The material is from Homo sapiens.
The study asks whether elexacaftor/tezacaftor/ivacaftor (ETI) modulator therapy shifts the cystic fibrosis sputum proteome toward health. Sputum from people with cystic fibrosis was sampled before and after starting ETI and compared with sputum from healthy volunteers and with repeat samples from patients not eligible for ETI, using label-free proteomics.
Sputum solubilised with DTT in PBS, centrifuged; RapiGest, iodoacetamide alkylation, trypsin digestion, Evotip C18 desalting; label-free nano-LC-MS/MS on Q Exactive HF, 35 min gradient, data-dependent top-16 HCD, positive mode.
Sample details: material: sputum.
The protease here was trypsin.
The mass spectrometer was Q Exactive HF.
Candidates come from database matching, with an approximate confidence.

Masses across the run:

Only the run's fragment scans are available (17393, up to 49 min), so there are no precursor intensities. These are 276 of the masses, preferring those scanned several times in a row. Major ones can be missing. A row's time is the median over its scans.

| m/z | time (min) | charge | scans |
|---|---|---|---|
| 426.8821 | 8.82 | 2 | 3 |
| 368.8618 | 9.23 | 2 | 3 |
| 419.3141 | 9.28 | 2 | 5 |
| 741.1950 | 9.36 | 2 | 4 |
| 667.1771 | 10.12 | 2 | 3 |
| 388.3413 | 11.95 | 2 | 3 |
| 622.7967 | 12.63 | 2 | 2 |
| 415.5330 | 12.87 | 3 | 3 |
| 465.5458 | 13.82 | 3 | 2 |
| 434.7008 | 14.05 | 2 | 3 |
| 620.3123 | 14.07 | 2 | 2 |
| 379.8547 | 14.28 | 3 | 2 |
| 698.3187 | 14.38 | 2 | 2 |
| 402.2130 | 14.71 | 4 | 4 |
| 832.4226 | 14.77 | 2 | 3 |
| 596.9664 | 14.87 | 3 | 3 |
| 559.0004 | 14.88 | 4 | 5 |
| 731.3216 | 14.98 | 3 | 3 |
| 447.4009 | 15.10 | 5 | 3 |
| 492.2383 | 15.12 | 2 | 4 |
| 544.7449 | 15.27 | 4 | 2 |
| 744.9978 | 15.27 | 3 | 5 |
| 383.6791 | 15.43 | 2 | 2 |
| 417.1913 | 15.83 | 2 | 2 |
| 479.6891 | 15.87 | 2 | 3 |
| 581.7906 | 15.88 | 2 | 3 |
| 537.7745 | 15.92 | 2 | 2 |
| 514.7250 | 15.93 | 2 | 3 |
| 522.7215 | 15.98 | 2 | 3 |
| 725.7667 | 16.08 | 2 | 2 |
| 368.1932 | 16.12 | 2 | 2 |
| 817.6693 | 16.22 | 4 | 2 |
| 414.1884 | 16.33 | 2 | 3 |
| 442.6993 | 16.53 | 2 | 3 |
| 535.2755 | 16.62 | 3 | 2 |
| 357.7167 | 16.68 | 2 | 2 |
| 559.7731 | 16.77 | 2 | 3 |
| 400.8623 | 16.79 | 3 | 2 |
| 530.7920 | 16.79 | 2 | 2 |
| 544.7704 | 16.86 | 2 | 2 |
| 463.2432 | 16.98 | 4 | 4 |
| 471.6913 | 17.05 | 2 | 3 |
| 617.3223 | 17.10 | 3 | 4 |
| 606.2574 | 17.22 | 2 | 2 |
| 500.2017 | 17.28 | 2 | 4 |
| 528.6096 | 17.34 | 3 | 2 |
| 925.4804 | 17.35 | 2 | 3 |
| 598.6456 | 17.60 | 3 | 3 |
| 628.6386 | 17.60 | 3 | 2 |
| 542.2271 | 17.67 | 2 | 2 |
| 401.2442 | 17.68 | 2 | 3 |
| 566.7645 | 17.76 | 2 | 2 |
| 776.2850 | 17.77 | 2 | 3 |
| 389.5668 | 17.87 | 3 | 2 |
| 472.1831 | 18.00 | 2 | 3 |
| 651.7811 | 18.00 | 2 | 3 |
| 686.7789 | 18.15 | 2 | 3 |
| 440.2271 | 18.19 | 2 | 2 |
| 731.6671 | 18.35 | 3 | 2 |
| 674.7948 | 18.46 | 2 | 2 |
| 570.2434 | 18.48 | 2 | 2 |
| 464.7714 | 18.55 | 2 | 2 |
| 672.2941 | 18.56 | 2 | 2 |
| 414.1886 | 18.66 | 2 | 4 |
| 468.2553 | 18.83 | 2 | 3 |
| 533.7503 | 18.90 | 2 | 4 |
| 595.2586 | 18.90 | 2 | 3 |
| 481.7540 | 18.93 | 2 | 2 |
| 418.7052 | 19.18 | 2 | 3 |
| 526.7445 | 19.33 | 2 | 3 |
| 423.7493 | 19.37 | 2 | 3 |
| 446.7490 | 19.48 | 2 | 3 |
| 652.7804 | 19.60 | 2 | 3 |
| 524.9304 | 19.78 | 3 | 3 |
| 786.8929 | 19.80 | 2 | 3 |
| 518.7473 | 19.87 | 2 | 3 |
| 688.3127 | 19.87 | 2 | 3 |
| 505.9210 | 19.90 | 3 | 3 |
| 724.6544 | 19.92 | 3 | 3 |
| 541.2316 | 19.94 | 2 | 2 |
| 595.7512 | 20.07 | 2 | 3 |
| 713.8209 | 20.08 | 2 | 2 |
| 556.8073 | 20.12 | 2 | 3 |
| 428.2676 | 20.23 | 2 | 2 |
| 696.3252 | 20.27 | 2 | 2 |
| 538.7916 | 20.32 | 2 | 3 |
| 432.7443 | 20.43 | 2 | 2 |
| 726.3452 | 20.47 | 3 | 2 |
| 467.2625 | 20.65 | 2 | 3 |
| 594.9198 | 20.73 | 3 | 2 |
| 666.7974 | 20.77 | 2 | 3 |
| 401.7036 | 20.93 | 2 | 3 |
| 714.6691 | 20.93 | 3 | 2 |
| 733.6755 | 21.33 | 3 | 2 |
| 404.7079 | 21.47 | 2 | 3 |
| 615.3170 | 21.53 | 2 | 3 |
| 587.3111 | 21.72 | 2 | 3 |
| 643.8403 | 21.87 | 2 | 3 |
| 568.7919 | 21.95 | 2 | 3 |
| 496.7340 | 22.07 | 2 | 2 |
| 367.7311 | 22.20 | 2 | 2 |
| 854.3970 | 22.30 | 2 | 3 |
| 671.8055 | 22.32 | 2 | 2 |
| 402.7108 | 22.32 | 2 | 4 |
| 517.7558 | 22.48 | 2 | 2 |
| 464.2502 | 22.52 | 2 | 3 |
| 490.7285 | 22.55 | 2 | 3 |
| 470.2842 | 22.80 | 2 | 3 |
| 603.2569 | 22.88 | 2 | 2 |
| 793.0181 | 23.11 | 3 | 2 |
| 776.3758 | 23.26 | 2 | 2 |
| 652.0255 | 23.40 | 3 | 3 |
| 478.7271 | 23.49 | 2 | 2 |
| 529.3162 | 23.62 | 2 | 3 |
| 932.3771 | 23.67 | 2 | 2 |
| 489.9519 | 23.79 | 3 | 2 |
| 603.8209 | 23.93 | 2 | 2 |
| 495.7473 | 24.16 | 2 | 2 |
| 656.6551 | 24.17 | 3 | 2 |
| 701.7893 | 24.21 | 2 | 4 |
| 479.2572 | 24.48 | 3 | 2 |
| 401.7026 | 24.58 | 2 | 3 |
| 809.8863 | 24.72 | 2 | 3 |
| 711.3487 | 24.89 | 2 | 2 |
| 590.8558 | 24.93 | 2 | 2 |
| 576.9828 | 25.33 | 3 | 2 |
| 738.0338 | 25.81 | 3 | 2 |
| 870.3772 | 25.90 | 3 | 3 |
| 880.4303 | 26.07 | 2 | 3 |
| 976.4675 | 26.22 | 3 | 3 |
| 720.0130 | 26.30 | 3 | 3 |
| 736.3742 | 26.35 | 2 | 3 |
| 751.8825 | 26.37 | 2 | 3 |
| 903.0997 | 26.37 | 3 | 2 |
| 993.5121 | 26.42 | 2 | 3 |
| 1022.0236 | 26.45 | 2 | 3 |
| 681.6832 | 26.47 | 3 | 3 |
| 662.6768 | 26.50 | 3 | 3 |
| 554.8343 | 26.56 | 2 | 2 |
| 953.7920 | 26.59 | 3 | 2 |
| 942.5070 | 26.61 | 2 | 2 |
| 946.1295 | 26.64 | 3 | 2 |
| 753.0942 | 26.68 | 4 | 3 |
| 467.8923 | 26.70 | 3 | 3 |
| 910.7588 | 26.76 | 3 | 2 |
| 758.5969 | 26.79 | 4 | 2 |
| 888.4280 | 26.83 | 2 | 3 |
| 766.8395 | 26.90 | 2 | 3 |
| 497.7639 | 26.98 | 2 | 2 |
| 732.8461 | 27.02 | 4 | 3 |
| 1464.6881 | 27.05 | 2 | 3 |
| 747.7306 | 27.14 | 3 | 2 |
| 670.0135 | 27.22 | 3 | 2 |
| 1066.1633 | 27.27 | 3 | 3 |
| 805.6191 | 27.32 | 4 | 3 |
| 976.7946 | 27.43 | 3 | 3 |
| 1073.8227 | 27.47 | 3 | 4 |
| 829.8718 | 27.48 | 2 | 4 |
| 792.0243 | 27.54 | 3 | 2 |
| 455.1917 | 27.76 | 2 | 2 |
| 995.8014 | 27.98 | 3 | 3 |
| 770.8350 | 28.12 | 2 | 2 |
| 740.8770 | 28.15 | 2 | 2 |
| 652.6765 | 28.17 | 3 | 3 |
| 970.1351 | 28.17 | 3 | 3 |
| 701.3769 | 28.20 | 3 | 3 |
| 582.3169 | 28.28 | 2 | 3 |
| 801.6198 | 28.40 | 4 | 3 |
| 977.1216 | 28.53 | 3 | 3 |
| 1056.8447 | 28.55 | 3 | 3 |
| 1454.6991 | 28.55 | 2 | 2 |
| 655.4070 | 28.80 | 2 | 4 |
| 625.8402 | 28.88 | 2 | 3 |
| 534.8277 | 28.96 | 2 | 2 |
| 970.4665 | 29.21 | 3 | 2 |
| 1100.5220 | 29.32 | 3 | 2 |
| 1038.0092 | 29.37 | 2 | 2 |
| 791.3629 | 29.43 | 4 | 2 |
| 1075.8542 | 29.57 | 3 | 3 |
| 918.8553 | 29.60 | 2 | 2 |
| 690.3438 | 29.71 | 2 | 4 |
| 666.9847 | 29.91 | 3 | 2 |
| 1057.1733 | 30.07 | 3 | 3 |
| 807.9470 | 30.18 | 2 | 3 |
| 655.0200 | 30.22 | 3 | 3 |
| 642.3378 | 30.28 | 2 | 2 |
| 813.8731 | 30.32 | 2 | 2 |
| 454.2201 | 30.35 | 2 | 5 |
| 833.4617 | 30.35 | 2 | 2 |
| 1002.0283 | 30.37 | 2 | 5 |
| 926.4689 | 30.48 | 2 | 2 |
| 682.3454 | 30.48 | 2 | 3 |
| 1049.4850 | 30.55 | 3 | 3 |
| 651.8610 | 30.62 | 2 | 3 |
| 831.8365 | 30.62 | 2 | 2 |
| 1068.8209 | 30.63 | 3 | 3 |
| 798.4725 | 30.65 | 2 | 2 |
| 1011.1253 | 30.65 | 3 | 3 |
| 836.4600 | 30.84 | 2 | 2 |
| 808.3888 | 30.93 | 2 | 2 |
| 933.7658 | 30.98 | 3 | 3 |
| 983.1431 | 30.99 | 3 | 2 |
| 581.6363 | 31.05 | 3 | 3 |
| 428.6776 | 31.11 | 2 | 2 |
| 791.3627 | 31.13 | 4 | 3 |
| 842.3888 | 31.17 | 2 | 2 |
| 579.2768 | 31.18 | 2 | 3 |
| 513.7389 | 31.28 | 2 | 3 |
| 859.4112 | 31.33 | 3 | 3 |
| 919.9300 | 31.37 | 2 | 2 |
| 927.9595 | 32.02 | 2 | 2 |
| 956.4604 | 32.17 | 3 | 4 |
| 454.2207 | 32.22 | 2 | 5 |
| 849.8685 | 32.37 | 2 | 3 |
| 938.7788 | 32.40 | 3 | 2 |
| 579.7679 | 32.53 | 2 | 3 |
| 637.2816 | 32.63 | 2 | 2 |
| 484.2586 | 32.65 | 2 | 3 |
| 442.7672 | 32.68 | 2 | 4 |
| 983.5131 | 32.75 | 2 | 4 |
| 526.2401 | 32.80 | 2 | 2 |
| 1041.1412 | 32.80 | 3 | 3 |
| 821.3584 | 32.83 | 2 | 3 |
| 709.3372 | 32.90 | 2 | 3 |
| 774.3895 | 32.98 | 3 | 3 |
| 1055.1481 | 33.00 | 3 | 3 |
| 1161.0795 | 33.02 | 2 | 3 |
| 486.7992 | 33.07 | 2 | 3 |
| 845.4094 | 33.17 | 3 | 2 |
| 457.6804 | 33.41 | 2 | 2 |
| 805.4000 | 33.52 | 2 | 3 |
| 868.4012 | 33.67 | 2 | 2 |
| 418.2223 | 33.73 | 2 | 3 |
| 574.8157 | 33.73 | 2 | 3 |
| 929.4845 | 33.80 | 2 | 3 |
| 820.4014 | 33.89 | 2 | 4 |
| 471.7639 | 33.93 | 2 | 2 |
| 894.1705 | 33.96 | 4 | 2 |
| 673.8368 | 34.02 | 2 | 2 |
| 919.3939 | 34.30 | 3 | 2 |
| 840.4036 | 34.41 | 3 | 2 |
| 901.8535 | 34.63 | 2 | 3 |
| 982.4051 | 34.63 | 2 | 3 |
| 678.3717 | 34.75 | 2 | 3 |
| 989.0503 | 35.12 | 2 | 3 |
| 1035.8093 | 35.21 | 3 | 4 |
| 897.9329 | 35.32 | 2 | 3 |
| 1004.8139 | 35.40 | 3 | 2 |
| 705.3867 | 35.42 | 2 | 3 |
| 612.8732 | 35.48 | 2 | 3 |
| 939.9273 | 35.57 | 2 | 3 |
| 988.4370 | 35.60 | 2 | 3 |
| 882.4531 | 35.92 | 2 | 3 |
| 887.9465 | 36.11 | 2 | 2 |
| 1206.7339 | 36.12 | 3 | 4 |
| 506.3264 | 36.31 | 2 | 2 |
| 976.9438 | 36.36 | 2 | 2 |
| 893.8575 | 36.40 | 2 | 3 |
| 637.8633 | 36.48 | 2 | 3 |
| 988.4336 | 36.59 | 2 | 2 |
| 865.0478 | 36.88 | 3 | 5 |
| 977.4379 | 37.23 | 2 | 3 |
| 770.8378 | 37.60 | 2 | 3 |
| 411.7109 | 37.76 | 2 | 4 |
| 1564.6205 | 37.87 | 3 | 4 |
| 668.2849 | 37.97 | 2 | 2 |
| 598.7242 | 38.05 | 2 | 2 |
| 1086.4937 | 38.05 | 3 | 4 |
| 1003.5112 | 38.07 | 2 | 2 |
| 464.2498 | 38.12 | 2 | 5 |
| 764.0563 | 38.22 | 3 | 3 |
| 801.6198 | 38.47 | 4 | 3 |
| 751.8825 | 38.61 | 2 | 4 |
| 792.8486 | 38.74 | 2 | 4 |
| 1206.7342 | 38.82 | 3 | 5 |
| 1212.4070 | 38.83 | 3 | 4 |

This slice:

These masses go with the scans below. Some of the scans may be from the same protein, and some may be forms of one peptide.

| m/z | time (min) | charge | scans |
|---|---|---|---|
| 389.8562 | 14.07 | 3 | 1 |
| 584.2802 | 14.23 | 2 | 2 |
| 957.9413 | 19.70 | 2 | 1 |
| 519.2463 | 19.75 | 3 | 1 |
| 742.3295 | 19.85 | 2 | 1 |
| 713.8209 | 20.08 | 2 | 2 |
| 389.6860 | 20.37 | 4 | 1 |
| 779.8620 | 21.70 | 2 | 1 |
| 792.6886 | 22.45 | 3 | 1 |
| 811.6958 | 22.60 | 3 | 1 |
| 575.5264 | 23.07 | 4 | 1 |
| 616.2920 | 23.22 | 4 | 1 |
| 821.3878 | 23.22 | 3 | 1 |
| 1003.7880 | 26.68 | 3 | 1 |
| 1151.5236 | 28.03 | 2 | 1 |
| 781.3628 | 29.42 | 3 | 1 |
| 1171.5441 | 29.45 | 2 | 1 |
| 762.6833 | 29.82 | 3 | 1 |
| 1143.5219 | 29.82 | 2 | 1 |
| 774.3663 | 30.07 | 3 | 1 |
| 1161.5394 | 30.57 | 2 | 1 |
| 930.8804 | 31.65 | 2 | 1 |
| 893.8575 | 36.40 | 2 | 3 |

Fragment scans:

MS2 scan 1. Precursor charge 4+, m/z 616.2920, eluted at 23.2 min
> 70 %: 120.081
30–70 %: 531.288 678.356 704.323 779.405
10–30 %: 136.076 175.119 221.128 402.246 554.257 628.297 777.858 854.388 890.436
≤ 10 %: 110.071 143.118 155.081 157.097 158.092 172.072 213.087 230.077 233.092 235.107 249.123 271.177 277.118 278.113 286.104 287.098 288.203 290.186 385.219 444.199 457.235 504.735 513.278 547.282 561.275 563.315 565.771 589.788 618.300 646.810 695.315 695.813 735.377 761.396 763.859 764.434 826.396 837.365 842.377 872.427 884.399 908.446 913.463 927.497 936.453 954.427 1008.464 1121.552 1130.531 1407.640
First choice: YNGHRPEPGLGGGDFETFENLR (confidence 99%)
Peak assignments: {"110.071": "immonium H", "120.081": "immonium F", "136.076": "immonium Y", "155.081": "internal-PG", "158.092": "y1-NH3", "172.072": "internal-NG", "175.119": "y1", "221.128": "internal-TF-CO", "230.077": "internal-GGD", "249.123": "internal-TF", "271.177": "y2-NH3", "277.118": "internal-FE", "278.113": "b2", "287.098": "internal-GGGD", "288.203": "y2", "385.219": "y3-NH3", "402.246": "y3", "504.735": "b9++", "513.278": "y4-H2O", "531.288": "y4", "561.275": "b10++", "589.788": "b11++", "618.300": "b12++", "628.297": "b5", "646.810": "b13++", "678.356": "y5", "695.315": "b14-H2O++", "695.813": "b14-NH3++", "704.323": "b14++", "761.396": "y6-H2O", "777.858": "b15++", "779.405": "y6", "826.396": "a7", "837.365": "b7-NH3", "842.377": "b16++", "854.388": "b7", "890.436": "y7-H2O", "908.446": "y7", "1008.464": "b9", "1121.552": "b10", "1407.640": "b14"}

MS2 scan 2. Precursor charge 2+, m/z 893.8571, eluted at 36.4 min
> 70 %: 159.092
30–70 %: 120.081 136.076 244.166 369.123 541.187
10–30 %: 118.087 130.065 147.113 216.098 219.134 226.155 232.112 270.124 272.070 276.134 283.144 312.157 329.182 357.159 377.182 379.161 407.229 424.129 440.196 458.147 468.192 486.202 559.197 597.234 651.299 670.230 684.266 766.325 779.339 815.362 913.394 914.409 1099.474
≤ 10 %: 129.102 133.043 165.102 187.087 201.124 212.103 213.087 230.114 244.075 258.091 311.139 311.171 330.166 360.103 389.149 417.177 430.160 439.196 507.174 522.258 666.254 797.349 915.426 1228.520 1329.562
First choice: C(cam)Q(-nh3)WTEWFDEDYPK (confidence 75%)
Peak assignments: {"120.081": "immonium F", "129.102": "y1-H2O", "133.043": "a1", "136.076": "immonium Y", "147.113": "y1", "159.092": "immonium W", "226.155": "y2-H2O", "244.075": "a2", "244.166": "y2", "272.070": "b2", "360.103": "internal-DED", "407.229": "y3", "417.177": "internal-WTE", "458.147": "b3", "507.174": "internal-FDED", "522.258": "y4", "541.187": "b4-H2O", "559.197": "b4", "651.299": "y5", "670.230": "b5-H2O", "766.325": "y6", "913.394": "y7", "1099.474": "y8", "1228.520": "y9", "1329.562": "y10"}

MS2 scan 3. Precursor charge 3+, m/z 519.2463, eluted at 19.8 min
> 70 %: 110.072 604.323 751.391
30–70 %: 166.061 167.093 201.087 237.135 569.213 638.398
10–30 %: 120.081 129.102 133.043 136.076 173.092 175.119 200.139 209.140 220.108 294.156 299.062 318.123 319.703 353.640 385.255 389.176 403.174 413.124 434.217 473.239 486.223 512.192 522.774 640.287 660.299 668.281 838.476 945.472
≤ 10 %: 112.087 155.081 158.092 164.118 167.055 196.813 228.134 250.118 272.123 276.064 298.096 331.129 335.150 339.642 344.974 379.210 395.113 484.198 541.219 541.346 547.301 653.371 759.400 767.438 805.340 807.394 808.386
First choice: VHC(cam)DVH(cam)FGLVC(cam)R (confidence 90%)
Peak assignments: {"110.072": "immonium H", "112.087": "immonium R-NH3", "120.081": "immonium F", "133.043": "immonium C(cam)", "158.092": "y1-NH3", "175.119": "y1", "209.140": "a2", "237.135": "b2", "276.064": "internal-C(cam)D", "294.156": "internal-VH(cam)", "298.096": "internal-HC(cam)", "318.123": "y2-NH3", "335.150": "y2", "403.174": "b6++", "413.124": "internal-HC(cam)D", "434.217": "y3", "473.239": "y7++", "484.198": "a4", "486.223": "y11+++", "512.192": "b4", "522.774": "y8++", "547.301": "y4", "569.213": "internal-C(cam)DVH(cam)", "604.323": "y5", "660.299": "y10++", "751.391": "y6", "805.340": "b6", "945.472": "y7"}

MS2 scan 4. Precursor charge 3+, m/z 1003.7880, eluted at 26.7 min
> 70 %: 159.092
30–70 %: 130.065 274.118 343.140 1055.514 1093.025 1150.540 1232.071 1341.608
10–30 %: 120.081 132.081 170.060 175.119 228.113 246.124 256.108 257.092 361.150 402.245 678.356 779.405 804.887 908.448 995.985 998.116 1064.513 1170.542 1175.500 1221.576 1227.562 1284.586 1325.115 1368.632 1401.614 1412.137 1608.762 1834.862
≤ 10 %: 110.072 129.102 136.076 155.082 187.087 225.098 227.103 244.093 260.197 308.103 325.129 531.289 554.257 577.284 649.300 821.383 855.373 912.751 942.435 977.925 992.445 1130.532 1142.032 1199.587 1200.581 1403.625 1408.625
Against scan 1, the neutral mass is about 547.20 Da heavier. Recurring here: that scan's y1, y3, y4, y5, y6 and y7. Moved by the same mass, divided by the ion's charge: that scan's b5 to 1175.500 (b9 here), b14++ to 977.925 (b18++ here).
First choice: WSSWYN(deam)GHRPEPGLGGGDFETFENLR (confidence 99%)
Peak assignments: {"110.072": "immonium H", "120.081": "immonium F", "136.076": "immonium Y", "155.082": "internal-PG", "159.092": "immonium W", "175.119": "y1", "227.103": "internal-PE", "244.093": "internal-EN", "246.124": "a2", "256.108": "b2-H2O", "274.118": "b2", "343.140": "b3-H2O", "361.150": "b3", "402.245": "y3", "531.289": "y4", "678.356": "y5", "779.405": "y6", "804.887": "y15++", "908.448": "y7", "912.751": "y24+++", "977.925": "b18++", "995.985": "y18++", "998.116": "parent-NH3+++", "1055.514": "y8", "1064.513": "y19++", "1093.025": "y20++", "1142.032": "y21-NH3++", "1150.540": "y21++", "1170.542": "y9", "1175.500": "b9", "1227.562": "y10", "1232.071": "y22++", "1284.586": "y11", "1325.115": "y23++", "1341.608": "y12", "1368.632": "y24++", "1403.625": "y25-NH3++", "1412.137": "y25++", "1608.762": "y15", "1834.862": "y17"}

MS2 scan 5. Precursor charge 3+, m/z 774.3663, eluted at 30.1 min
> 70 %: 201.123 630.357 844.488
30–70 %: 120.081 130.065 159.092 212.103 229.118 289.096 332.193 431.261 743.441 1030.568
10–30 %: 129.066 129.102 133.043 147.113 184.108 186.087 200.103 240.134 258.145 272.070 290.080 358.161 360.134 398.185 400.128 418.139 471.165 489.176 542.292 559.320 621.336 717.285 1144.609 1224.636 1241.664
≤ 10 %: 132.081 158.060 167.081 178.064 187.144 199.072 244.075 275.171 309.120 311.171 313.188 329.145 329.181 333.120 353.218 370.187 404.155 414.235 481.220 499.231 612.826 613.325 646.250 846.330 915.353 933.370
First choice: DIEC(cam)QAESFPNWTLAQVGQK (confidence 99%)
Peak assignments: {"120.081": "immonium F", "129.102": "y1-H2O", "133.043": "immonium C(cam)", "147.113": "y1", "159.092": "immonium W", "184.108": "internal-PN-CO", "186.087": "internal-GQ", "200.103": "internal-QA", "201.123": "a2", "212.103": "internal-PN", "229.118": "b2", "258.145": "y2-NH3", "272.070": "internal-EC(cam)-H2O", "275.171": "y2", "289.096": "internal-C(cam)Q", "290.080": "internal-EC(cam)", "313.188": "internal-LAQ", "329.145": "internal-QAE", "332.193": "y3", "358.161": "b3", "360.134": "internal-C(cam)QA", "398.185": "internal-PNW", "400.128": "internal-EC(cam)Q-H2O", "414.235": "y4-NH3", "418.139": "internal-EC(cam)Q", "431.261": "y4", "489.176": "internal-EC(cam)QA", "499.231": "internal-PNWT", "542.292": "y5-NH3", "559.320": "y5", "612.826": "y11-NH3++", "613.325": "y6-NH3", "621.336": "y11++", "630.357": "y6", "646.250": "b5", "717.285": "b6", "743.441": "y7", "844.488": "y8", "846.330": "b7", "915.353": "b8-H2O", "933.370": "b8", "1030.568": "y9", "1144.609": "y10", "1224.636": "y11-NH3", "1241.664": "y11"}

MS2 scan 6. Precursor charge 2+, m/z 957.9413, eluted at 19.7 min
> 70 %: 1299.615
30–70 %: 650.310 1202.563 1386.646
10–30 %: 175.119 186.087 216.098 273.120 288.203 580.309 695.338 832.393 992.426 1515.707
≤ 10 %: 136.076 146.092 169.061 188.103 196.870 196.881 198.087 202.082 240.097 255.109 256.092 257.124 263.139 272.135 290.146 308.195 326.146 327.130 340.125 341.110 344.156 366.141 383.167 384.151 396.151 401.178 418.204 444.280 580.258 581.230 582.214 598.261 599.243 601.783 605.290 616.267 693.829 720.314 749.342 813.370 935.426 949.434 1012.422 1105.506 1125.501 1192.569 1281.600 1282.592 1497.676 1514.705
First choice: ANSQQSPPLC(cam)HDYELR (confidence 99%)
Peak assignments: {"136.076": "immonium Y", "169.061": "b2-NH3", "175.119": "y1", "186.087": "b2", "188.103": "internal-SQ-CO", "198.087": "internal-SQ-H2O", "202.082": "internal-NS", "216.098": "internal-SQ", "255.109": "b3-H2O", "256.092": "b3-NH3", "257.124": "internal-QQ", "273.120": "b3", "288.203": "y2", "308.195": "internal-PPL", "326.146": "internal-SQQ-H2O", "344.156": "internal-SQQ", "383.167": "b4-H2O", "384.151": "b4-NH3", "401.178": "b4", "580.309": "y4", "598.261": "b6-H2O", "599.243": "b6-NH3", "601.783": "y9++", "605.290": "internal-PPLC(cam)H", "616.267": "b6", "650.310": "y10++", "693.829": "y11++", "695.338": "y5", "720.314": "internal-PPLC(cam)HD", "749.342": "y12-NH3++", "813.370": "y13-NH3++", "832.393": "y6", "949.434": "parent-NH3++", "992.426": "y7", "1105.506": "y8", "1202.563": "y9", "1281.600": "y10-H2O", "1282.592": "y10-NH3", "1299.615": "y10", "1386.646": "y11", "1497.676": "y12-NH3", "1514.705": "y12", "1515.707": "y12 M+1"}

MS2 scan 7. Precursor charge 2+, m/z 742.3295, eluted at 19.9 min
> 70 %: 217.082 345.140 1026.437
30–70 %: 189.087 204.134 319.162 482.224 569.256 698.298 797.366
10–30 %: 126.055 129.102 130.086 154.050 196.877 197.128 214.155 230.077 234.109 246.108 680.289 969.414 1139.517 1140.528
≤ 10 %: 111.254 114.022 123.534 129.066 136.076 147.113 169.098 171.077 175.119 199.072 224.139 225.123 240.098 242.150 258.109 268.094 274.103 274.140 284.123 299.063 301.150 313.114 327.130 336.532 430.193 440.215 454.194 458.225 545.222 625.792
First choice: SEQLGGDVESYD(cam)K (confidence 75%)
Peak assignments: {"129.102": "y1-H2O", "130.086": "y1-NH3", "136.076": "immonium Y", "147.113": "y1", "189.087": "a2", "199.072": "b2-H2O", "214.155": "internal-QL-CO", "217.082": "b2", "230.077": "internal-GGD", "240.098": "internal-EQ-H2O", "242.150": "internal-QL", "258.109": "internal-EQ", "301.150": "y2-H2O", "319.162": "y2", "327.130": "b3-H2O", "345.140": "b3", "440.215": "b4-H2O", "458.225": "b4", "482.224": "y3", "569.256": "y4", "680.289": "y5-H2O", "698.298": "y5", "797.366": "y6", "969.414": "y8", "1026.437": "y9", "1139.517": "y10", "1140.528": "y10 M+1"}

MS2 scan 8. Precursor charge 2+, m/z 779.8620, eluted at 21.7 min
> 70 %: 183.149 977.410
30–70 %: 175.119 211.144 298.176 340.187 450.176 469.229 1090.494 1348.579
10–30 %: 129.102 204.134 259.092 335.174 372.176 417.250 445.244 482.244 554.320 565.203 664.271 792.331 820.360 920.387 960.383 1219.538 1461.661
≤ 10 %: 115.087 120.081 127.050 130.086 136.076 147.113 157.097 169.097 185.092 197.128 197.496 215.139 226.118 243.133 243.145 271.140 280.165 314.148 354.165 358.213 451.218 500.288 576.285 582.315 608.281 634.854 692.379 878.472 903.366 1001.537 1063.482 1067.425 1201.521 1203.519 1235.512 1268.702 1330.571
First choice: PLEELGQQVDC(cam)DR (confidence 99%)
Peak assignments: {"175.119": "y1", "183.149": "a2", "211.144": "b2", "215.139": "internal-LE-CO", "243.133": "internal-LE", "259.092": "internal-EE", "314.148": "internal-GQQ", "340.187": "b3", "354.165": "internal-LEE-H2O", "372.176": "internal-LEE", "450.176": "y3", "451.218": "b4-H2O", "469.229": "b4", "554.320": "a5", "565.203": "y4", "582.315": "b5", "664.271": "y5", "792.331": "y6", "903.366": "y7-NH3", "920.387": "y7", "960.383": "y8-NH3", "977.410": "y8", "1090.494": "y9", "1201.521": "y10-H2O", "1219.538": "y10", "1330.571": "y11-H2O", "1348.579": "y11", "1461.661": "y12"}

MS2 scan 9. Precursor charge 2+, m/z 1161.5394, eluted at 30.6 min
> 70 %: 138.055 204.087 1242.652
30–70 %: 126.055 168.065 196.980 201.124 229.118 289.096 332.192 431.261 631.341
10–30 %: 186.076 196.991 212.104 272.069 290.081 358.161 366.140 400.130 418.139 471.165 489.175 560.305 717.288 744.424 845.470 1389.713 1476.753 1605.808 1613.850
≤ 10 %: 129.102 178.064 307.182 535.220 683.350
Against scan 5, the neutral mass is about 0.99 Da heavier. The peaks in common include scan 5's b2, b3, b6, y3 and y4. Moved by the same mass: that scan's y5 to 560.305, y6 to 631.341, y7 to 744.424, y8 to 845.470, y11 to 1242.652.
First choice: DIEC(cam)QAESFPNWTLAQ(deam)VGQK (confidence 99%)
Peak assignments: {"129.102": "y1-H2O", "201.124": "a2", "212.104": "internal-PN", "229.118": "b2", "272.069": "internal-EC(cam)-H2O", "289.096": "internal-C(cam)Q", "290.081": "internal-EC(cam)", "332.192": "y3", "358.161": "b3", "400.130": "internal-EC(cam)Q-H2O", "418.139": "internal-EC(cam)Q", "431.261": "y4", "489.175": "internal-EC(cam)QA", "560.305": "y5", "631.341": "y6", "683.350": "internal-PNWTLA", "717.288": "b6", "744.424": "y7", "845.470": "y8", "1242.652": "y11", "1389.713": "y12", "1476.753": "y13", "1605.808": "y14"}

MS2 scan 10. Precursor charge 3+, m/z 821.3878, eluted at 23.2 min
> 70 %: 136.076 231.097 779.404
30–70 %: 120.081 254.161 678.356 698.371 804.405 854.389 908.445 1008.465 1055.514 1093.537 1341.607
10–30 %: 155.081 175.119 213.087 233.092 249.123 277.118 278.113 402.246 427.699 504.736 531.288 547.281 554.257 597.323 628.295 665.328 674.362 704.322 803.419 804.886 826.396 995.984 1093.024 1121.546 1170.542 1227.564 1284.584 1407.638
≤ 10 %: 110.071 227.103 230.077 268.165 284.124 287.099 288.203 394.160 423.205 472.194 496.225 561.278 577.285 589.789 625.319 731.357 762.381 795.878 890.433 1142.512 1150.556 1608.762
The same neutral mass as scan 1, in a different charge state and at about the same time. The peaks in common include that scan's b14++, y1, y2, y3, y4, y5, y6 and y7.
First choice: YNGHRPEPGLGGGDFETFENLR (confidence 99%)
Peak assignments: {"110.071": "immonium H", "120.081": "immonium F", "136.076": "immonium Y", "155.081": "internal-PG", "175.119": "y1", "213.087": "internal-ET-H2O", "227.103": "internal-PE", "230.077": "internal-GGD", "231.097": "internal-ET", "249.123": "internal-TF", "254.161": "internal-RP", "268.165": "internal-PGL", "277.118": "internal-FE", "278.113": "b2", "284.124": "internal-EPG", "287.099": "internal-GGGD", "288.203": "y2", "402.246": "y3", "427.699": "b7++", "472.194": "b4", "496.225": "b9-NH3++", "504.736": "b9++", "531.288": "y4", "561.278": "b10++", "589.789": "b11++", "628.295": "b5", "678.356": "y5", "704.322": "b14++", "762.381": "y6-NH3", "779.404": "y6", "795.878": "y15-H2O++", "804.886": "y15++", "826.396": "a7", "854.389": "b7", "890.433": "y7-H2O", "908.445": "y7", "995.984": "y18++", "1008.465": "b9", "1055.514": "y8", "1093.024": "y20++", "1121.546": "b10", "1170.542": "y9", "1227.564": "y10", "1284.584": "y11", "1341.607": "y12", "1407.638": "b14", "1608.762": "y15"}

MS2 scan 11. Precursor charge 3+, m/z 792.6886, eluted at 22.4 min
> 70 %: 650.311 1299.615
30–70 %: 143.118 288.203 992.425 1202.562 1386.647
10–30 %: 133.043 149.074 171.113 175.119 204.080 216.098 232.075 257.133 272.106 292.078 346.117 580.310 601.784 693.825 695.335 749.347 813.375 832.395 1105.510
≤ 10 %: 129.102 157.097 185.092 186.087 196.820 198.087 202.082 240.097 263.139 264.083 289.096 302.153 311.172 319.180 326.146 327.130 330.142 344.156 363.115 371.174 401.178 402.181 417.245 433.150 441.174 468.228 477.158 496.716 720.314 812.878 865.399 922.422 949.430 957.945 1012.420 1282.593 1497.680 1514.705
Against scan 6, this peptide measures about 461.18 Da heavier. Shared peaks include that scan's y8, y9, y9++, y10, y10++, y11, y11++ and y12.
First choice: GLMC(cam)ANSQQSPPLC(cam)HDYELR (confidence 99%)
Peak assignments: {"133.043": "immonium C(cam)", "143.118": "a2", "157.097": "internal-SP-CO", "171.113": "b2", "175.119": "y1", "185.092": "internal-SP", "186.087": "internal-AN", "198.087": "internal-SQ-H2O", "202.082": "internal-NS", "204.080": "internal-C(cam)A-CO", "216.098": "internal-SQ", "232.075": "internal-C(cam)A", "264.083": "internal-MC(cam)-CO", "288.203": "y2", "292.078": "internal-MC(cam)", "302.153": "b3", "326.146": "internal-SQQ-H2O", "330.142": "internal-NSQ", "344.156": "internal-SQQ", "346.117": "internal-C(cam)AN", "363.115": "internal-MC(cam)A", "371.174": "internal-PLC(cam)", "401.178": "internal-ANSQ", "417.245": "y3", "433.150": "internal-C(cam)ANS", "468.228": "internal-PPLC(cam)", "477.158": "internal-MC(cam)AN", "496.716": "y7++", "580.310": "y4", "601.784": "y9++", "650.311": "y10++", "693.825": "y11++", "695.335": "y5", "720.314": "internal-PPLC(cam)HD", "749.347": "y12-NH3++", "812.878": "y13-H2O++", "813.375": "y13-NH3++", "832.395": "y6", "865.399": "y14++", "922.422": "y15++", "949.430": "y16-NH3++", "957.945": "y16++", "992.425": "y7", "1105.510": "y8", "1202.562": "y9", "1282.593": "y10-NH3", "1299.615": "y10", "1386.647": "y11", "1497.680": "y12-NH3", "1514.705": "y12"}

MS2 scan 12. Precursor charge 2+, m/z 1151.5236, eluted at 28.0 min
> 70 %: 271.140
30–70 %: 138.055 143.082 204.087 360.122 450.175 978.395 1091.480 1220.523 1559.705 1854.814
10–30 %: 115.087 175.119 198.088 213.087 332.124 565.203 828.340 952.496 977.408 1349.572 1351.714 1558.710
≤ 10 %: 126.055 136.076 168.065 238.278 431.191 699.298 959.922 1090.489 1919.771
First choice: AAQLPDM(ox)PLEELGQ(deam)QVDC(cam)DR (confidence 50%) / AAQLPDM(ox)PLEELGQQ(deam)VDC(cam)DR (confidence 45%)
Localization is not certain.
Peak assignments for the first candidate: {"115.087": "a2", "143.082": "b2", "175.119": "y1", "213.087": "internal-PD", "271.140": "b3", "360.122": "internal-PDM(ox)", "450.175": "y3", "565.203": "y4", "699.298": "internal-PDM(ox)PLE", "959.922": "y16++", "978.395": "y8", "1091.480": "y9", "1220.523": "y10", "1349.572": "y11", "1559.705": "y13", "1854.814": "y16-CH4SO"}

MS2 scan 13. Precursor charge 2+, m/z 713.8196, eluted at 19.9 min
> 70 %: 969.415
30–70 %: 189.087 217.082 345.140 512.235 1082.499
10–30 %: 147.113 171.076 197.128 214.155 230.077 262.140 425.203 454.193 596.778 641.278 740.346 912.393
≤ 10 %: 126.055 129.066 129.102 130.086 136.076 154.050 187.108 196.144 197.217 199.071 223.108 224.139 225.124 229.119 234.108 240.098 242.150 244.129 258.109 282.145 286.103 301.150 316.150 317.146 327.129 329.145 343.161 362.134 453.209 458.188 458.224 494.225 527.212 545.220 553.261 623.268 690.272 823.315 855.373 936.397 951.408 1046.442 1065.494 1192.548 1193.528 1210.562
First choice: SEQLGGDVESYDK (confidence 99%)
Peak assignments: {"129.102": "y1-H2O", "130.086": "y1-NH3", "136.076": "immonium Y", "147.113": "y1", "189.087": "a2", "199.071": "b2-H2O", "214.155": "internal-QL-CO", "217.082": "b2", "229.119": "internal-VE", "230.077": "internal-GGD", "240.098": "internal-EQ-H2O", "242.150": "internal-QL", "244.129": "y2-H2O", "258.109": "internal-EQ", "262.140": "y2", "316.150": "internal-VES", "317.146": "a3", "327.129": "b3-H2O", "329.145": "internal-GGDV", "343.161": "internal-LGGD", "345.140": "b3", "425.203": "y3", "458.224": "b4", "494.225": "y4-H2O", "512.235": "y4", "596.778": "y11-H2O++", "623.268": "y5-H2O", "641.278": "y5", "740.346": "y6", "855.373": "y7", "912.393": "y8", "951.408": "y9-H2O", "969.415": "y9", "1082.499": "y10", "1192.548": "y11-H2O", "1193.528": "y11-NH3", "1210.562": "y11"}

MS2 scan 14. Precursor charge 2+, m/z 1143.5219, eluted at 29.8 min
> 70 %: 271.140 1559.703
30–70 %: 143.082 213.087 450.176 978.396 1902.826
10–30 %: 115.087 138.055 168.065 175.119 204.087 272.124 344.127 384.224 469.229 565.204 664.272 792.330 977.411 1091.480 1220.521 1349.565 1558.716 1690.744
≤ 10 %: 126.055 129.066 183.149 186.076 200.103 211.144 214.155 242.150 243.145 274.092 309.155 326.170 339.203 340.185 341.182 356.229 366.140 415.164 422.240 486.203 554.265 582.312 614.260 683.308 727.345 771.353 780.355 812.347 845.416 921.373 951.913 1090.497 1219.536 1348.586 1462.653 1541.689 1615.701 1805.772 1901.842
Relative to scan 8, this peptide measures about 727.32 Da heavier. Shared peaks include scan 8's y1, y3, y4, y5 and y6.
First choice: AAQLPDMPLEELGQ(deam)QVDC(cam)DR (confidence 98%)
Peak assignments: {"115.087": "a2", "143.082": "b2", "175.119": "y1", "183.149": "internal-LP-CO", "200.103": "internal-AQ", "211.144": "internal-LP", "213.087": "internal-PD", "214.155": "internal-QL-CO", "242.150": "internal-QL", "243.145": "a3", "271.140": "b3", "326.170": "internal-LPD", "339.203": "internal-QLP", "340.185": "internal-PLE", "344.127": "internal-PDM", "356.229": "a4", "384.224": "b4", "450.176": "y3", "469.229": "internal-PLEE", "554.265": "internal-PDMPL", "565.204": "y4", "582.312": "internal-PLEEL", "664.272": "y5", "683.308": "internal-PDMPLE", "727.345": "b7", "771.353": "y13-H2O++", "780.355": "y13++", "792.330": "y6", "921.373": "y7", "951.913": "y16++", "978.396": "y8", "1091.480": "y9", "1220.521": "y10", "1349.565": "y11", "1462.653": "y12", "1541.689": "y13-H2O", "1559.703": "y13", "1690.744": "y14", "1805.772": "y15", "1902.826": "y16"}

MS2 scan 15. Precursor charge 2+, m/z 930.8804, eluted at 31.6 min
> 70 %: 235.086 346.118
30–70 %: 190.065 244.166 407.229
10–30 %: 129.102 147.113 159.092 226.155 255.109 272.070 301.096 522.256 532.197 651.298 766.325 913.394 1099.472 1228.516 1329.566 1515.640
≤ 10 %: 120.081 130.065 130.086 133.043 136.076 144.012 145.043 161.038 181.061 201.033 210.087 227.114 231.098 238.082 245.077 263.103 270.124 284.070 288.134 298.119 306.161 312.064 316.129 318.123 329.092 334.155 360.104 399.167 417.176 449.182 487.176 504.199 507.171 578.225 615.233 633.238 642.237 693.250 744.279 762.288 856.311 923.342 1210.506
First choice: (cam)-C(cam)QWTEWFDEDYPK (confidence 60%)
Peak assignments: {"120.081": "immonium F", "129.102": "y1-H2O", "130.086": "y1-NH3", "133.043": "immonium C(cam)", "136.076": "immonium Y", "147.113": "y1", "159.092": "immonium W", "190.065": "a1", "226.155": "y2-H2O", "231.098": "internal-TE", "244.166": "y2", "245.077": "internal-DE", "263.103": "internal-FD", "270.124": "internal-WT-H2O", "288.134": "internal-WT", "298.119": "internal-EW-H2O", "306.161": "internal-WF-CO", "316.129": "internal-EW", "318.123": "a2", "329.092": "b2-NH3", "334.155": "internal-WF", "346.118": "b2", "360.104": "internal-DED", "399.167": "internal-WTE-H2O", "407.229": "y3", "417.176": "internal-WTE", "449.182": "internal-WFD", "504.199": "a3", "507.171": "internal-FDED", "522.256": "y4", "532.197": "b3", "578.225": "internal-EWFD", "615.233": "b4-H2O", "633.238": "b4", "651.298": "y5", "744.279": "b5-H2O", "762.288": "b5", "766.325": "y6", "913.394": "y7", "1099.472": "y8", "1210.506": "y9-H2O", "1228.516": "y9", "1329.566": "y10", "1515.640": "y11"}

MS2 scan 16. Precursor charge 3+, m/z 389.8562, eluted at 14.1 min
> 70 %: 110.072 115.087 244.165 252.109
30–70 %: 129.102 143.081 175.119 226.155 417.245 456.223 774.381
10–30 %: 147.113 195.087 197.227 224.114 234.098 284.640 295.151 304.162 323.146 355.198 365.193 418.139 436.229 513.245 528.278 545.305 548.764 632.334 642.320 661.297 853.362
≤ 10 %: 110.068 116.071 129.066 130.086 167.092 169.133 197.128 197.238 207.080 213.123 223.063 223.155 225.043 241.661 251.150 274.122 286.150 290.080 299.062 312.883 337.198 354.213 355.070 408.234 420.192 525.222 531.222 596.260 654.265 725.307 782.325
First choice: AAGGHLC(cam)Q(deam)QPK (confidence 85%) / AAGGHLC(cam)QQ(deam)PK (confidence 10%)
Localization is not certain.
Peak assignments for the first candidate: {"110.072": "immonium H", "115.087": "a2", "129.066": "internal-AG", "129.102": "y1-H2O", "130.086": "y1-NH3", "143.081": "b2", "147.113": "y1", "167.092": "internal-GH-CO", "195.087": "internal-GH", "223.155": "internal-HL-CO", "226.155": "y2-H2O", "244.165": "y2", "251.150": "internal-HL", "252.109": "internal-GGH", "274.122": "internal-LC(cam)", "290.080": "internal-C(cam)Q(deam)", "323.146": "internal-AGGH", "354.213": "y3-H2O", "355.198": "y3-NH3", "365.193": "internal-GGHL", "418.139": "internal-C(cam)Q(deam)Q", "456.223": "y7++", "513.245": "y9++", "531.222": "internal-LC(cam)Q(deam)Q", "548.764": "y10++", "661.297": "y5", "774.381": "y6"}

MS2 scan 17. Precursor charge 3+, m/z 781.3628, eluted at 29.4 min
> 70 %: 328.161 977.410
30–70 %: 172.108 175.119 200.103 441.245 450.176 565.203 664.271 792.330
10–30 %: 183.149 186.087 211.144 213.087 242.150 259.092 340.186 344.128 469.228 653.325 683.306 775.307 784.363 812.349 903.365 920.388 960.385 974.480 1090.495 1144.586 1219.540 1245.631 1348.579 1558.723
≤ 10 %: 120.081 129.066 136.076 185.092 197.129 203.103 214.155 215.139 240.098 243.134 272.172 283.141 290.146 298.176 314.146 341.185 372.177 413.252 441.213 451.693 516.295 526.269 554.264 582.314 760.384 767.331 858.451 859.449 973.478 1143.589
Relative to scan 14, this peptide measures about 56.04 Da heavier. Recurring here: that scan's y1, y3, y4, y5 and y6. Shifted by that mass: scan 14's y7 to 977.410 (y8 here).
First choice: (cam)-AAQLPDMPLEELGQQVDC(cam)DR (confidence 90%)
Peak assignments: {"129.066": "b1", "172.108": "a2", "175.119": "y1", "183.149": "internal-LP-CO", "185.092": "internal-PD-CO", "186.087": "internal-GQ", "200.103": "b2", "211.144": "internal-LP", "213.087": "internal-PD", "214.155": "internal-QL-CO", "215.139": "internal-LE-CO", "242.150": "internal-QL", "243.134": "internal-LE", "259.092": "internal-EE", "290.146": "y2", "314.146": "internal-GQQ", "328.161": "b3", "340.186": "internal-PLE", "344.128": "internal-PDM", "372.177": "internal-LEE", "413.252": "a4", "441.245": "b4", "450.176": "y3", "451.693": "y7-H2O++", "469.228": "internal-PLEE", "554.264": "internal-PDMPL", "565.203": "y4", "582.314": "internal-PLEEL", "653.325": "b6", "664.271": "y5", "683.306": "internal-PDMPLE", "775.307": "y6-NH3", "784.363": "b7", "792.330": "y6", "903.365": "y7-NH3", "920.388": "y7", "960.385": "y8-NH3", "977.410": "y8", "1090.495": "y9", "1219.540": "y10", "1348.579": "y11", "1558.723": "y13"}

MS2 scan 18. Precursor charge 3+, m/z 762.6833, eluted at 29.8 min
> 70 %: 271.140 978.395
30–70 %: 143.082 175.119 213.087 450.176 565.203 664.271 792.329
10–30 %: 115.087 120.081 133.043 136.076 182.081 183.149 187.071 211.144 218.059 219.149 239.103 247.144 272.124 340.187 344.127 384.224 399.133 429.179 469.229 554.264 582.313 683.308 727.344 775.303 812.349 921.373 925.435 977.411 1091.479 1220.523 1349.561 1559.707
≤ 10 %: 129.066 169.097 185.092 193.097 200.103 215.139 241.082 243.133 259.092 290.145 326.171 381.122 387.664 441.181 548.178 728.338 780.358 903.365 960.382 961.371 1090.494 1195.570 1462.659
The same neutral mass as scan 14, at another charge and at about the same time. Recurring here: scan 14's y7, y8, y9, y10, y11, y12, y13 and y13++.
First choice: AAQLPDMPLEELGQ(deam)QVDC(cam)DR (confidence 98%)
Peak assignments: {"115.087": "a2", "133.043": "immonium C(cam)", "143.082": "b2", "175.119": "y1", "183.149": "internal-LP-CO", "185.092": "internal-PD-CO", "187.071": "internal-GQ(deam)", "200.103": "internal-AQ", "211.144": "internal-LP", "213.087": "internal-PD", "215.139": "internal-LE-CO", "241.082": "internal-EE-H2O", "243.133": "internal-LE", "259.092": "internal-EE", "271.140": "b3", "290.145": "y2", "326.171": "internal-LPD", "340.187": "internal-PLE", "344.127": "internal-PDM", "384.224": "b4", "387.664": "y6-H2O++", "441.181": "internal-PDMP", "450.176": "y3", "469.229": "internal-PLEE", "548.178": "y4-NH3", "554.264": "internal-PDMPL", "565.203": "y4", "582.313": "internal-PLEEL", "664.271": "y5", "683.308": "internal-PDMPLE", "727.344": "b7", "775.303": "y6-NH3", "780.358": "y13++", "792.329": "y6", "903.365": "y7-H2O", "921.373": "y7", "960.382": "y8-H2O", "961.371": "y8-NH3", "978.395": "y8", "1091.479": "y9", "1195.570": "b11", "1220.523": "y10", "1349.561": "y11", "1462.659": "y12", "1559.707": "y13"}

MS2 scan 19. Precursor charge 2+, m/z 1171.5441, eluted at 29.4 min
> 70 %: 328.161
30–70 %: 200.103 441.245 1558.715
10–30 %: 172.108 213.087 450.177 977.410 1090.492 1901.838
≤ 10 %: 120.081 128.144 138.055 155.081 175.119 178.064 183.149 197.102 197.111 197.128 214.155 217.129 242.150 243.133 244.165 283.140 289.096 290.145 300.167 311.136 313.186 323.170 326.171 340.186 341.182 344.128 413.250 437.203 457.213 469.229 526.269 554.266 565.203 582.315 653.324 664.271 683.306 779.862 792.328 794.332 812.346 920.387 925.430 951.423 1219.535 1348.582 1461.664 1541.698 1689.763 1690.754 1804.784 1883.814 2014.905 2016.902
The same neutral mass as scan 17, in a different charge state and at about the same time. Shared peaks include that scan's y5, y6, y7, y8, y9, y10, y11 and y13.
First choice: (cam)-AAQLPDMPLEELGQQVDC(cam)DR (confidence 75%)
Peak assignments: {"172.108": "a2", "175.119": "y1", "200.103": "b2", "213.087": "internal-PD", "214.155": "internal-QL-CO", "242.150": "internal-QL", "243.133": "internal-LE", "290.145": "y2", "300.167": "a3", "311.136": "b3-NH3", "313.186": "internal-AQL", "326.171": "internal-LPD", "328.161": "b3", "340.186": "internal-PLE", "344.128": "internal-PDM", "413.250": "a4", "441.245": "b4", "450.177": "y3", "457.213": "internal-LPDM", "469.229": "internal-PLEE", "554.266": "internal-PDMPL", "565.203": "y4", "582.315": "internal-PLEEL", "653.324": "b6", "664.271": "y5", "683.306": "internal-PDMPLE", "779.862": "y13++", "792.328": "y6", "920.387": "y7", "951.423": "y16++", "977.410": "y8", "1090.492": "y9", "1219.535": "y10", "1348.582": "y11", "1461.664": "y12", "1541.698": "y13-NH3", "1558.715": "y13", "1689.763": "y14", "1690.754": "y14 M+1", "1804.784": "y15", "1883.814": "y16-H2O", "1901.838": "y16", "2014.905": "y17"}

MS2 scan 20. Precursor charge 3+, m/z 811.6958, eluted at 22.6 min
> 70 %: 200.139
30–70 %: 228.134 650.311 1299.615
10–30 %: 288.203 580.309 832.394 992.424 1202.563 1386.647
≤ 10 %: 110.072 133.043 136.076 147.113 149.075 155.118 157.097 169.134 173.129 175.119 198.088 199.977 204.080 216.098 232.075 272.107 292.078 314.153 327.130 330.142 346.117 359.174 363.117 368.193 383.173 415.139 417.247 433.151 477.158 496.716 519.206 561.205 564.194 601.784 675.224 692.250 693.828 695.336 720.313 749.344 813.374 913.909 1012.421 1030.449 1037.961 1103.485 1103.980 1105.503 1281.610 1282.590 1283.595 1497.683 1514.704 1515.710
Against scan 11, this peptide measures about 57.02 Da heavier. Recurring here: scan 11's y8, y9, y9++, y10, y10++, y11, y11++ and y12. Moved by the same mass: scan 11's b2 to 228.134, b3 to 359.174.
First choice: (cam)-GLMC(cam)ANSQQSPPLC(cam)HDYELR (confidence 75%)
Peak assignments: {"110.072": "immonium H", "133.043": "immonium C(cam)", "136.076": "immonium Y", "175.119": "y1", "198.088": "internal-SQ-H2O", "200.139": "a2", "204.080": "internal-C(cam)A-CO", "216.098": "internal-SQ", "228.134": "b2", "232.075": "internal-C(cam)A", "288.203": "y2", "292.078": "internal-MC(cam)", "330.142": "internal-NSQ", "346.117": "internal-C(cam)AN", "359.174": "b3", "363.117": "internal-MC(cam)A", "417.247": "y3", "433.151": "internal-C(cam)ANS", "477.158": "internal-MC(cam)AN", "496.716": "y7++", "519.206": "b4", "580.309": "y4", "601.784": "y9++", "650.311": "y10++", "693.828": "y11++", "695.336": "y5", "720.313": "internal-PPLC(cam)HD", "749.344": "y12-NH3++", "813.374": "y13-NH3++", "832.394": "y6", "913.909": "y15-NH3++", "992.424": "y7", "1037.961": "y17++", "1103.485": "y18++", "1103.980": "y18++ M+1", "1105.503": "y8", "1202.563": "y9", "1281.610": "y10-H2O", "1282.590": "y10-NH3", "1283.595": "y10-NH3 M+1", "1299.615": "y10", "1386.647": "y11", "1497.683": "y12-NH3", "1514.704": "y12", "1515.710": "y12 M+1"}

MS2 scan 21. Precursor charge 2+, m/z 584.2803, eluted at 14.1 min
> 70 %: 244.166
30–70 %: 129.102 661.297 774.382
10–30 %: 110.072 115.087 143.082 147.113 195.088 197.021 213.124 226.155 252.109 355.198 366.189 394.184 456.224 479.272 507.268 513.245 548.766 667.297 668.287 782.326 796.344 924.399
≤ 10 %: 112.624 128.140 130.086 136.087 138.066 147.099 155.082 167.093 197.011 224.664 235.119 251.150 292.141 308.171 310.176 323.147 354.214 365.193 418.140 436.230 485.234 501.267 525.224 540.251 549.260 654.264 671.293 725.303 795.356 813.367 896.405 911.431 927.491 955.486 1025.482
Same neutral mass as scan 16, at another charge and at about the same time. Recurring here: that scan's b2, y1, y2, y5, y6, y7++, y9++ and y10++.
First choice: AAGGHLC(cam)Q(deam)QPK (confidence 70%) / AAGGHLC(cam)QQ(deam)PK (confidence 25%)
Localization is not certain.
Peak assignments for the first candidate: {"110.072": "immonium H", "115.087": "a2", "129.102": "y1-H2O", "130.086": "y1-NH3", "143.082": "b2", "147.113": "y1", "167.093": "internal-GH-CO", "195.088": "internal-GH", "226.155": "y2-H2O", "244.166": "y2", "251.150": "internal-HL", "252.109": "internal-GGH", "308.171": "internal-GHL", "323.147": "internal-AGGH", "354.214": "y3-H2O", "355.198": "y3-NH3", "365.193": "internal-GGHL", "366.189": "a5", "394.184": "b5", "418.140": "internal-C(cam)Q(deam)Q", "456.224": "y7++", "479.272": "a6", "501.267": "y4", "507.268": "b6", "513.245": "y9++", "540.251": "y10-NH3++", "548.766": "y10++", "661.297": "y5", "667.297": "b7", "774.382": "y6", "796.344": "b8", "896.405": "a9", "924.399": "b9", "1025.482": "y9"}

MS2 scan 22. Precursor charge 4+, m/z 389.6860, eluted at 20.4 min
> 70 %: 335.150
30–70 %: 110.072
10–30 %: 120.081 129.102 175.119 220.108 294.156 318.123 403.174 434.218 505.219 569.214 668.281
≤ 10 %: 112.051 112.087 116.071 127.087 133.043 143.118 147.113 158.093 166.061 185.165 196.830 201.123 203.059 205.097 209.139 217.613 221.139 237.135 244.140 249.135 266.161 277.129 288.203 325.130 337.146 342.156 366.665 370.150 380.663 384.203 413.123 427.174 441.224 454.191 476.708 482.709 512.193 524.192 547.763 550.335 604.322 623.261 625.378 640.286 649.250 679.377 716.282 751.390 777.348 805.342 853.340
Same neutral mass as scan 3, in a different charge state. A modification may sit on another residue here, which would move the fragments between the two sites. Shared peaks include scan 3's b6, b6++, y1, y2, y3, y5 and y6.
First choice: (cam)-VHC(cam)DVHFGLVC(cam)R (confidence 65%) / VH(cam)C(cam)DVHFGLVC(cam)R (confidence 10%)
Localization is not certain.
Peak assignments for the first candidate: {"110.072": "immonium H", "112.087": "immonium R-NH3", "120.081": "immonium F", "129.102": "a1", "133.043": "immonium C(cam)", "158.093": "y1-NH3", "175.119": "y1", "205.097": "internal-FG", "209.139": "internal-VH-CO", "217.613": "y3++", "237.135": "internal-VH", "266.161": "a2", "294.156": "b2", "318.123": "y2-NH3", "335.150": "y2", "337.146": "b8+++", "342.156": "internal-HFG", "384.203": "internal-VHF", "403.174": "b6++", "413.123": "internal-HC(cam)D", "434.218": "y3", "441.224": "internal-VHFG", "454.191": "b3", "476.708": "b7++", "505.219": "b8++", "512.193": "internal-HC(cam)DV", "569.214": "b4", "604.322": "y5", "640.286": "a5", "668.281": "b5", "751.390": "y6", "777.348": "a6", "805.342": "b6"}

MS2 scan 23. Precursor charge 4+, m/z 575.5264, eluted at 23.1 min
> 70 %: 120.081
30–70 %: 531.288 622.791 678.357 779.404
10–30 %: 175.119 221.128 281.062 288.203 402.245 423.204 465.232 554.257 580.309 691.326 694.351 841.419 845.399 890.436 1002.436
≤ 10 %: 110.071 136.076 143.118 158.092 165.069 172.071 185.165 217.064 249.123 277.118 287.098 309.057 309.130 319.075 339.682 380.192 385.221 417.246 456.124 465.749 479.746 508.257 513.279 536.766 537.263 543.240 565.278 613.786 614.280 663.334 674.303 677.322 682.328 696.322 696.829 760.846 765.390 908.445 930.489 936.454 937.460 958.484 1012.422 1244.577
Compared with scan 1, the neutral mass is about 163.06 Da lighter. Recurring here: scan 1's y1, y2, y3, y4, y5, y6 and y7. Moved by the same mass, divided by the ion's charge: that scan's b5 to 465.232 (b4 here), b7 to 691.326 (b6 here), b9 to 845.399 (b8 here), b9++ to 423.204 (b8++ here), b10 to 958.484 (b9 here).
First choice: NGHRPEPGLGGGDFETFENLR (confidence 99%)
Peak assignments: {"110.071": "immonium H", "120.081": "immonium F", "158.092": "y1-NH3", "172.071": "b2", "175.119": "y1", "221.128": "internal-TF-CO", "249.123": "internal-TF", "277.118": "internal-FE", "287.098": "internal-GGGD", "288.203": "y2", "309.130": "b3", "339.682": "y5++", "385.221": "y3-NH3", "402.245": "y3", "423.204": "b8++", "465.232": "b4", "479.746": "b9++", "508.257": "b10++", "513.279": "y4-H2O", "531.288": "y4", "536.766": "b11++", "537.263": "b11++ M+1", "565.278": "b12++", "613.786": "b13-H2O++", "614.280": "y10++", "622.791": "b13++", "663.334": "a6", "674.303": "b6-NH3", "678.357": "y5", "691.326": "b6", "696.322": "b14++", "696.829": "b14++ M+1", "760.846": "b15++", "779.404": "y6", "845.399": "b8", "890.436": "y7-H2O", "908.445": "y7", "930.489": "a9", "958.484": "b9", "1244.577": "b13"}

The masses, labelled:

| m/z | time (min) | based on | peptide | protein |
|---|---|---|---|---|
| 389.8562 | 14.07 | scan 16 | AAGGHLC(cam)Q(deam)QPK (site uncertain) | MUC5B |
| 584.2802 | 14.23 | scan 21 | AAGGHLC(cam)Q(deam)QPK (site uncertain) | MUC5B |
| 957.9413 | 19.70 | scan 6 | ANSQQSPPLC(cam)HDYELR | MUC5B |
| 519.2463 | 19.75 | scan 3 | VHC(cam)DVH(cam)FGLVC(cam)R | MUC5B |
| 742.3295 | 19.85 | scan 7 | SEQLGGDVESYD(cam)K (uncertain) | MUC5B, if the peptide is right |
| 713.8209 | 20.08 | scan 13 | SEQLGGDVESYDK | MUC5B |
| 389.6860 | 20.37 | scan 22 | (cam)-VHC(cam)DVHFGLVC(cam)R (uncertain) | MUC5B, if the peptide is right |
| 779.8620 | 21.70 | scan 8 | PLEELGQQVDC(cam)DR | MUC5B |
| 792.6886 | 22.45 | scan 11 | GLMC(cam)ANSQQSPPLC(cam)HDYELR | MUC5B |
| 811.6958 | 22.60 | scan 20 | (cam)-GLMC(cam)ANSQQSPPLC(cam)HDYELR (uncertain) | MUC5B, if the peptide is right |
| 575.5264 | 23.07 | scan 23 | NGHRPEPGLGGGDFETFENLR | MUC5B |
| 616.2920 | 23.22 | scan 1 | YNGHRPEPGLGGGDFETFENLR | MUC5B |
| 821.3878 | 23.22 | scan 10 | YNGHRPEPGLGGGDFETFENLR | MUC5B |
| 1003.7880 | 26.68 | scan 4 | WSSWYN(deam)GHRPEPGLGGGDFETFENLR | MUC5B |
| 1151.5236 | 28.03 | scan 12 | AAQLPDM(ox)PLEELGQ(deam)QVDC(cam)DR (site uncertain) | MUC5B |
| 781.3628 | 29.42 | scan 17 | (cam)-AAQLPDMPLEELGQQVDC(cam)DR | MUC5B |
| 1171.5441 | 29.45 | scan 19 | (cam)-AAQLPDMPLEELGQQVDC(cam)DR (uncertain) | MUC5B, if the peptide is right |
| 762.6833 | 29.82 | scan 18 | AAQLPDMPLEELGQ(deam)QVDC(cam)DR | MUC5B |
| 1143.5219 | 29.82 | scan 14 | AAQLPDMPLEELGQ(deam)QVDC(cam)DR | MUC5B |
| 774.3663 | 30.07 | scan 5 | DIEC(cam)QAESFPNWTLAQVGQK | MUC5B |
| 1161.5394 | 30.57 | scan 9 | DIEC(cam)QAESFPNWTLAQ(deam)VGQK | MUC5B |
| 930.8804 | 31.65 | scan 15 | (cam)-C(cam)QWTEWFDEDYPK (uncertain) | MUC5B, if the peptide is right |
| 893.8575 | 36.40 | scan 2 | C(cam)Q(-nh3)WTEWFDEDYPK (uncertain) | MUC5B, if the peptide is right |

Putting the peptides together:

- Scans 1, 3, 4, 5, 6, 8, 9, 10, 11, 12, 13, 14, 16, 17, 18, 21 and 23: 11 peptides of Mucin-5B (MUC5B, Q9HC84). These scans cover residues 1340-1365, 1382-1401, 1404-1423, 1520-1532 and 1535-1577 of its 5762 residues. Scans 2, 7, 15, 19, 20 and 22 may belong here too.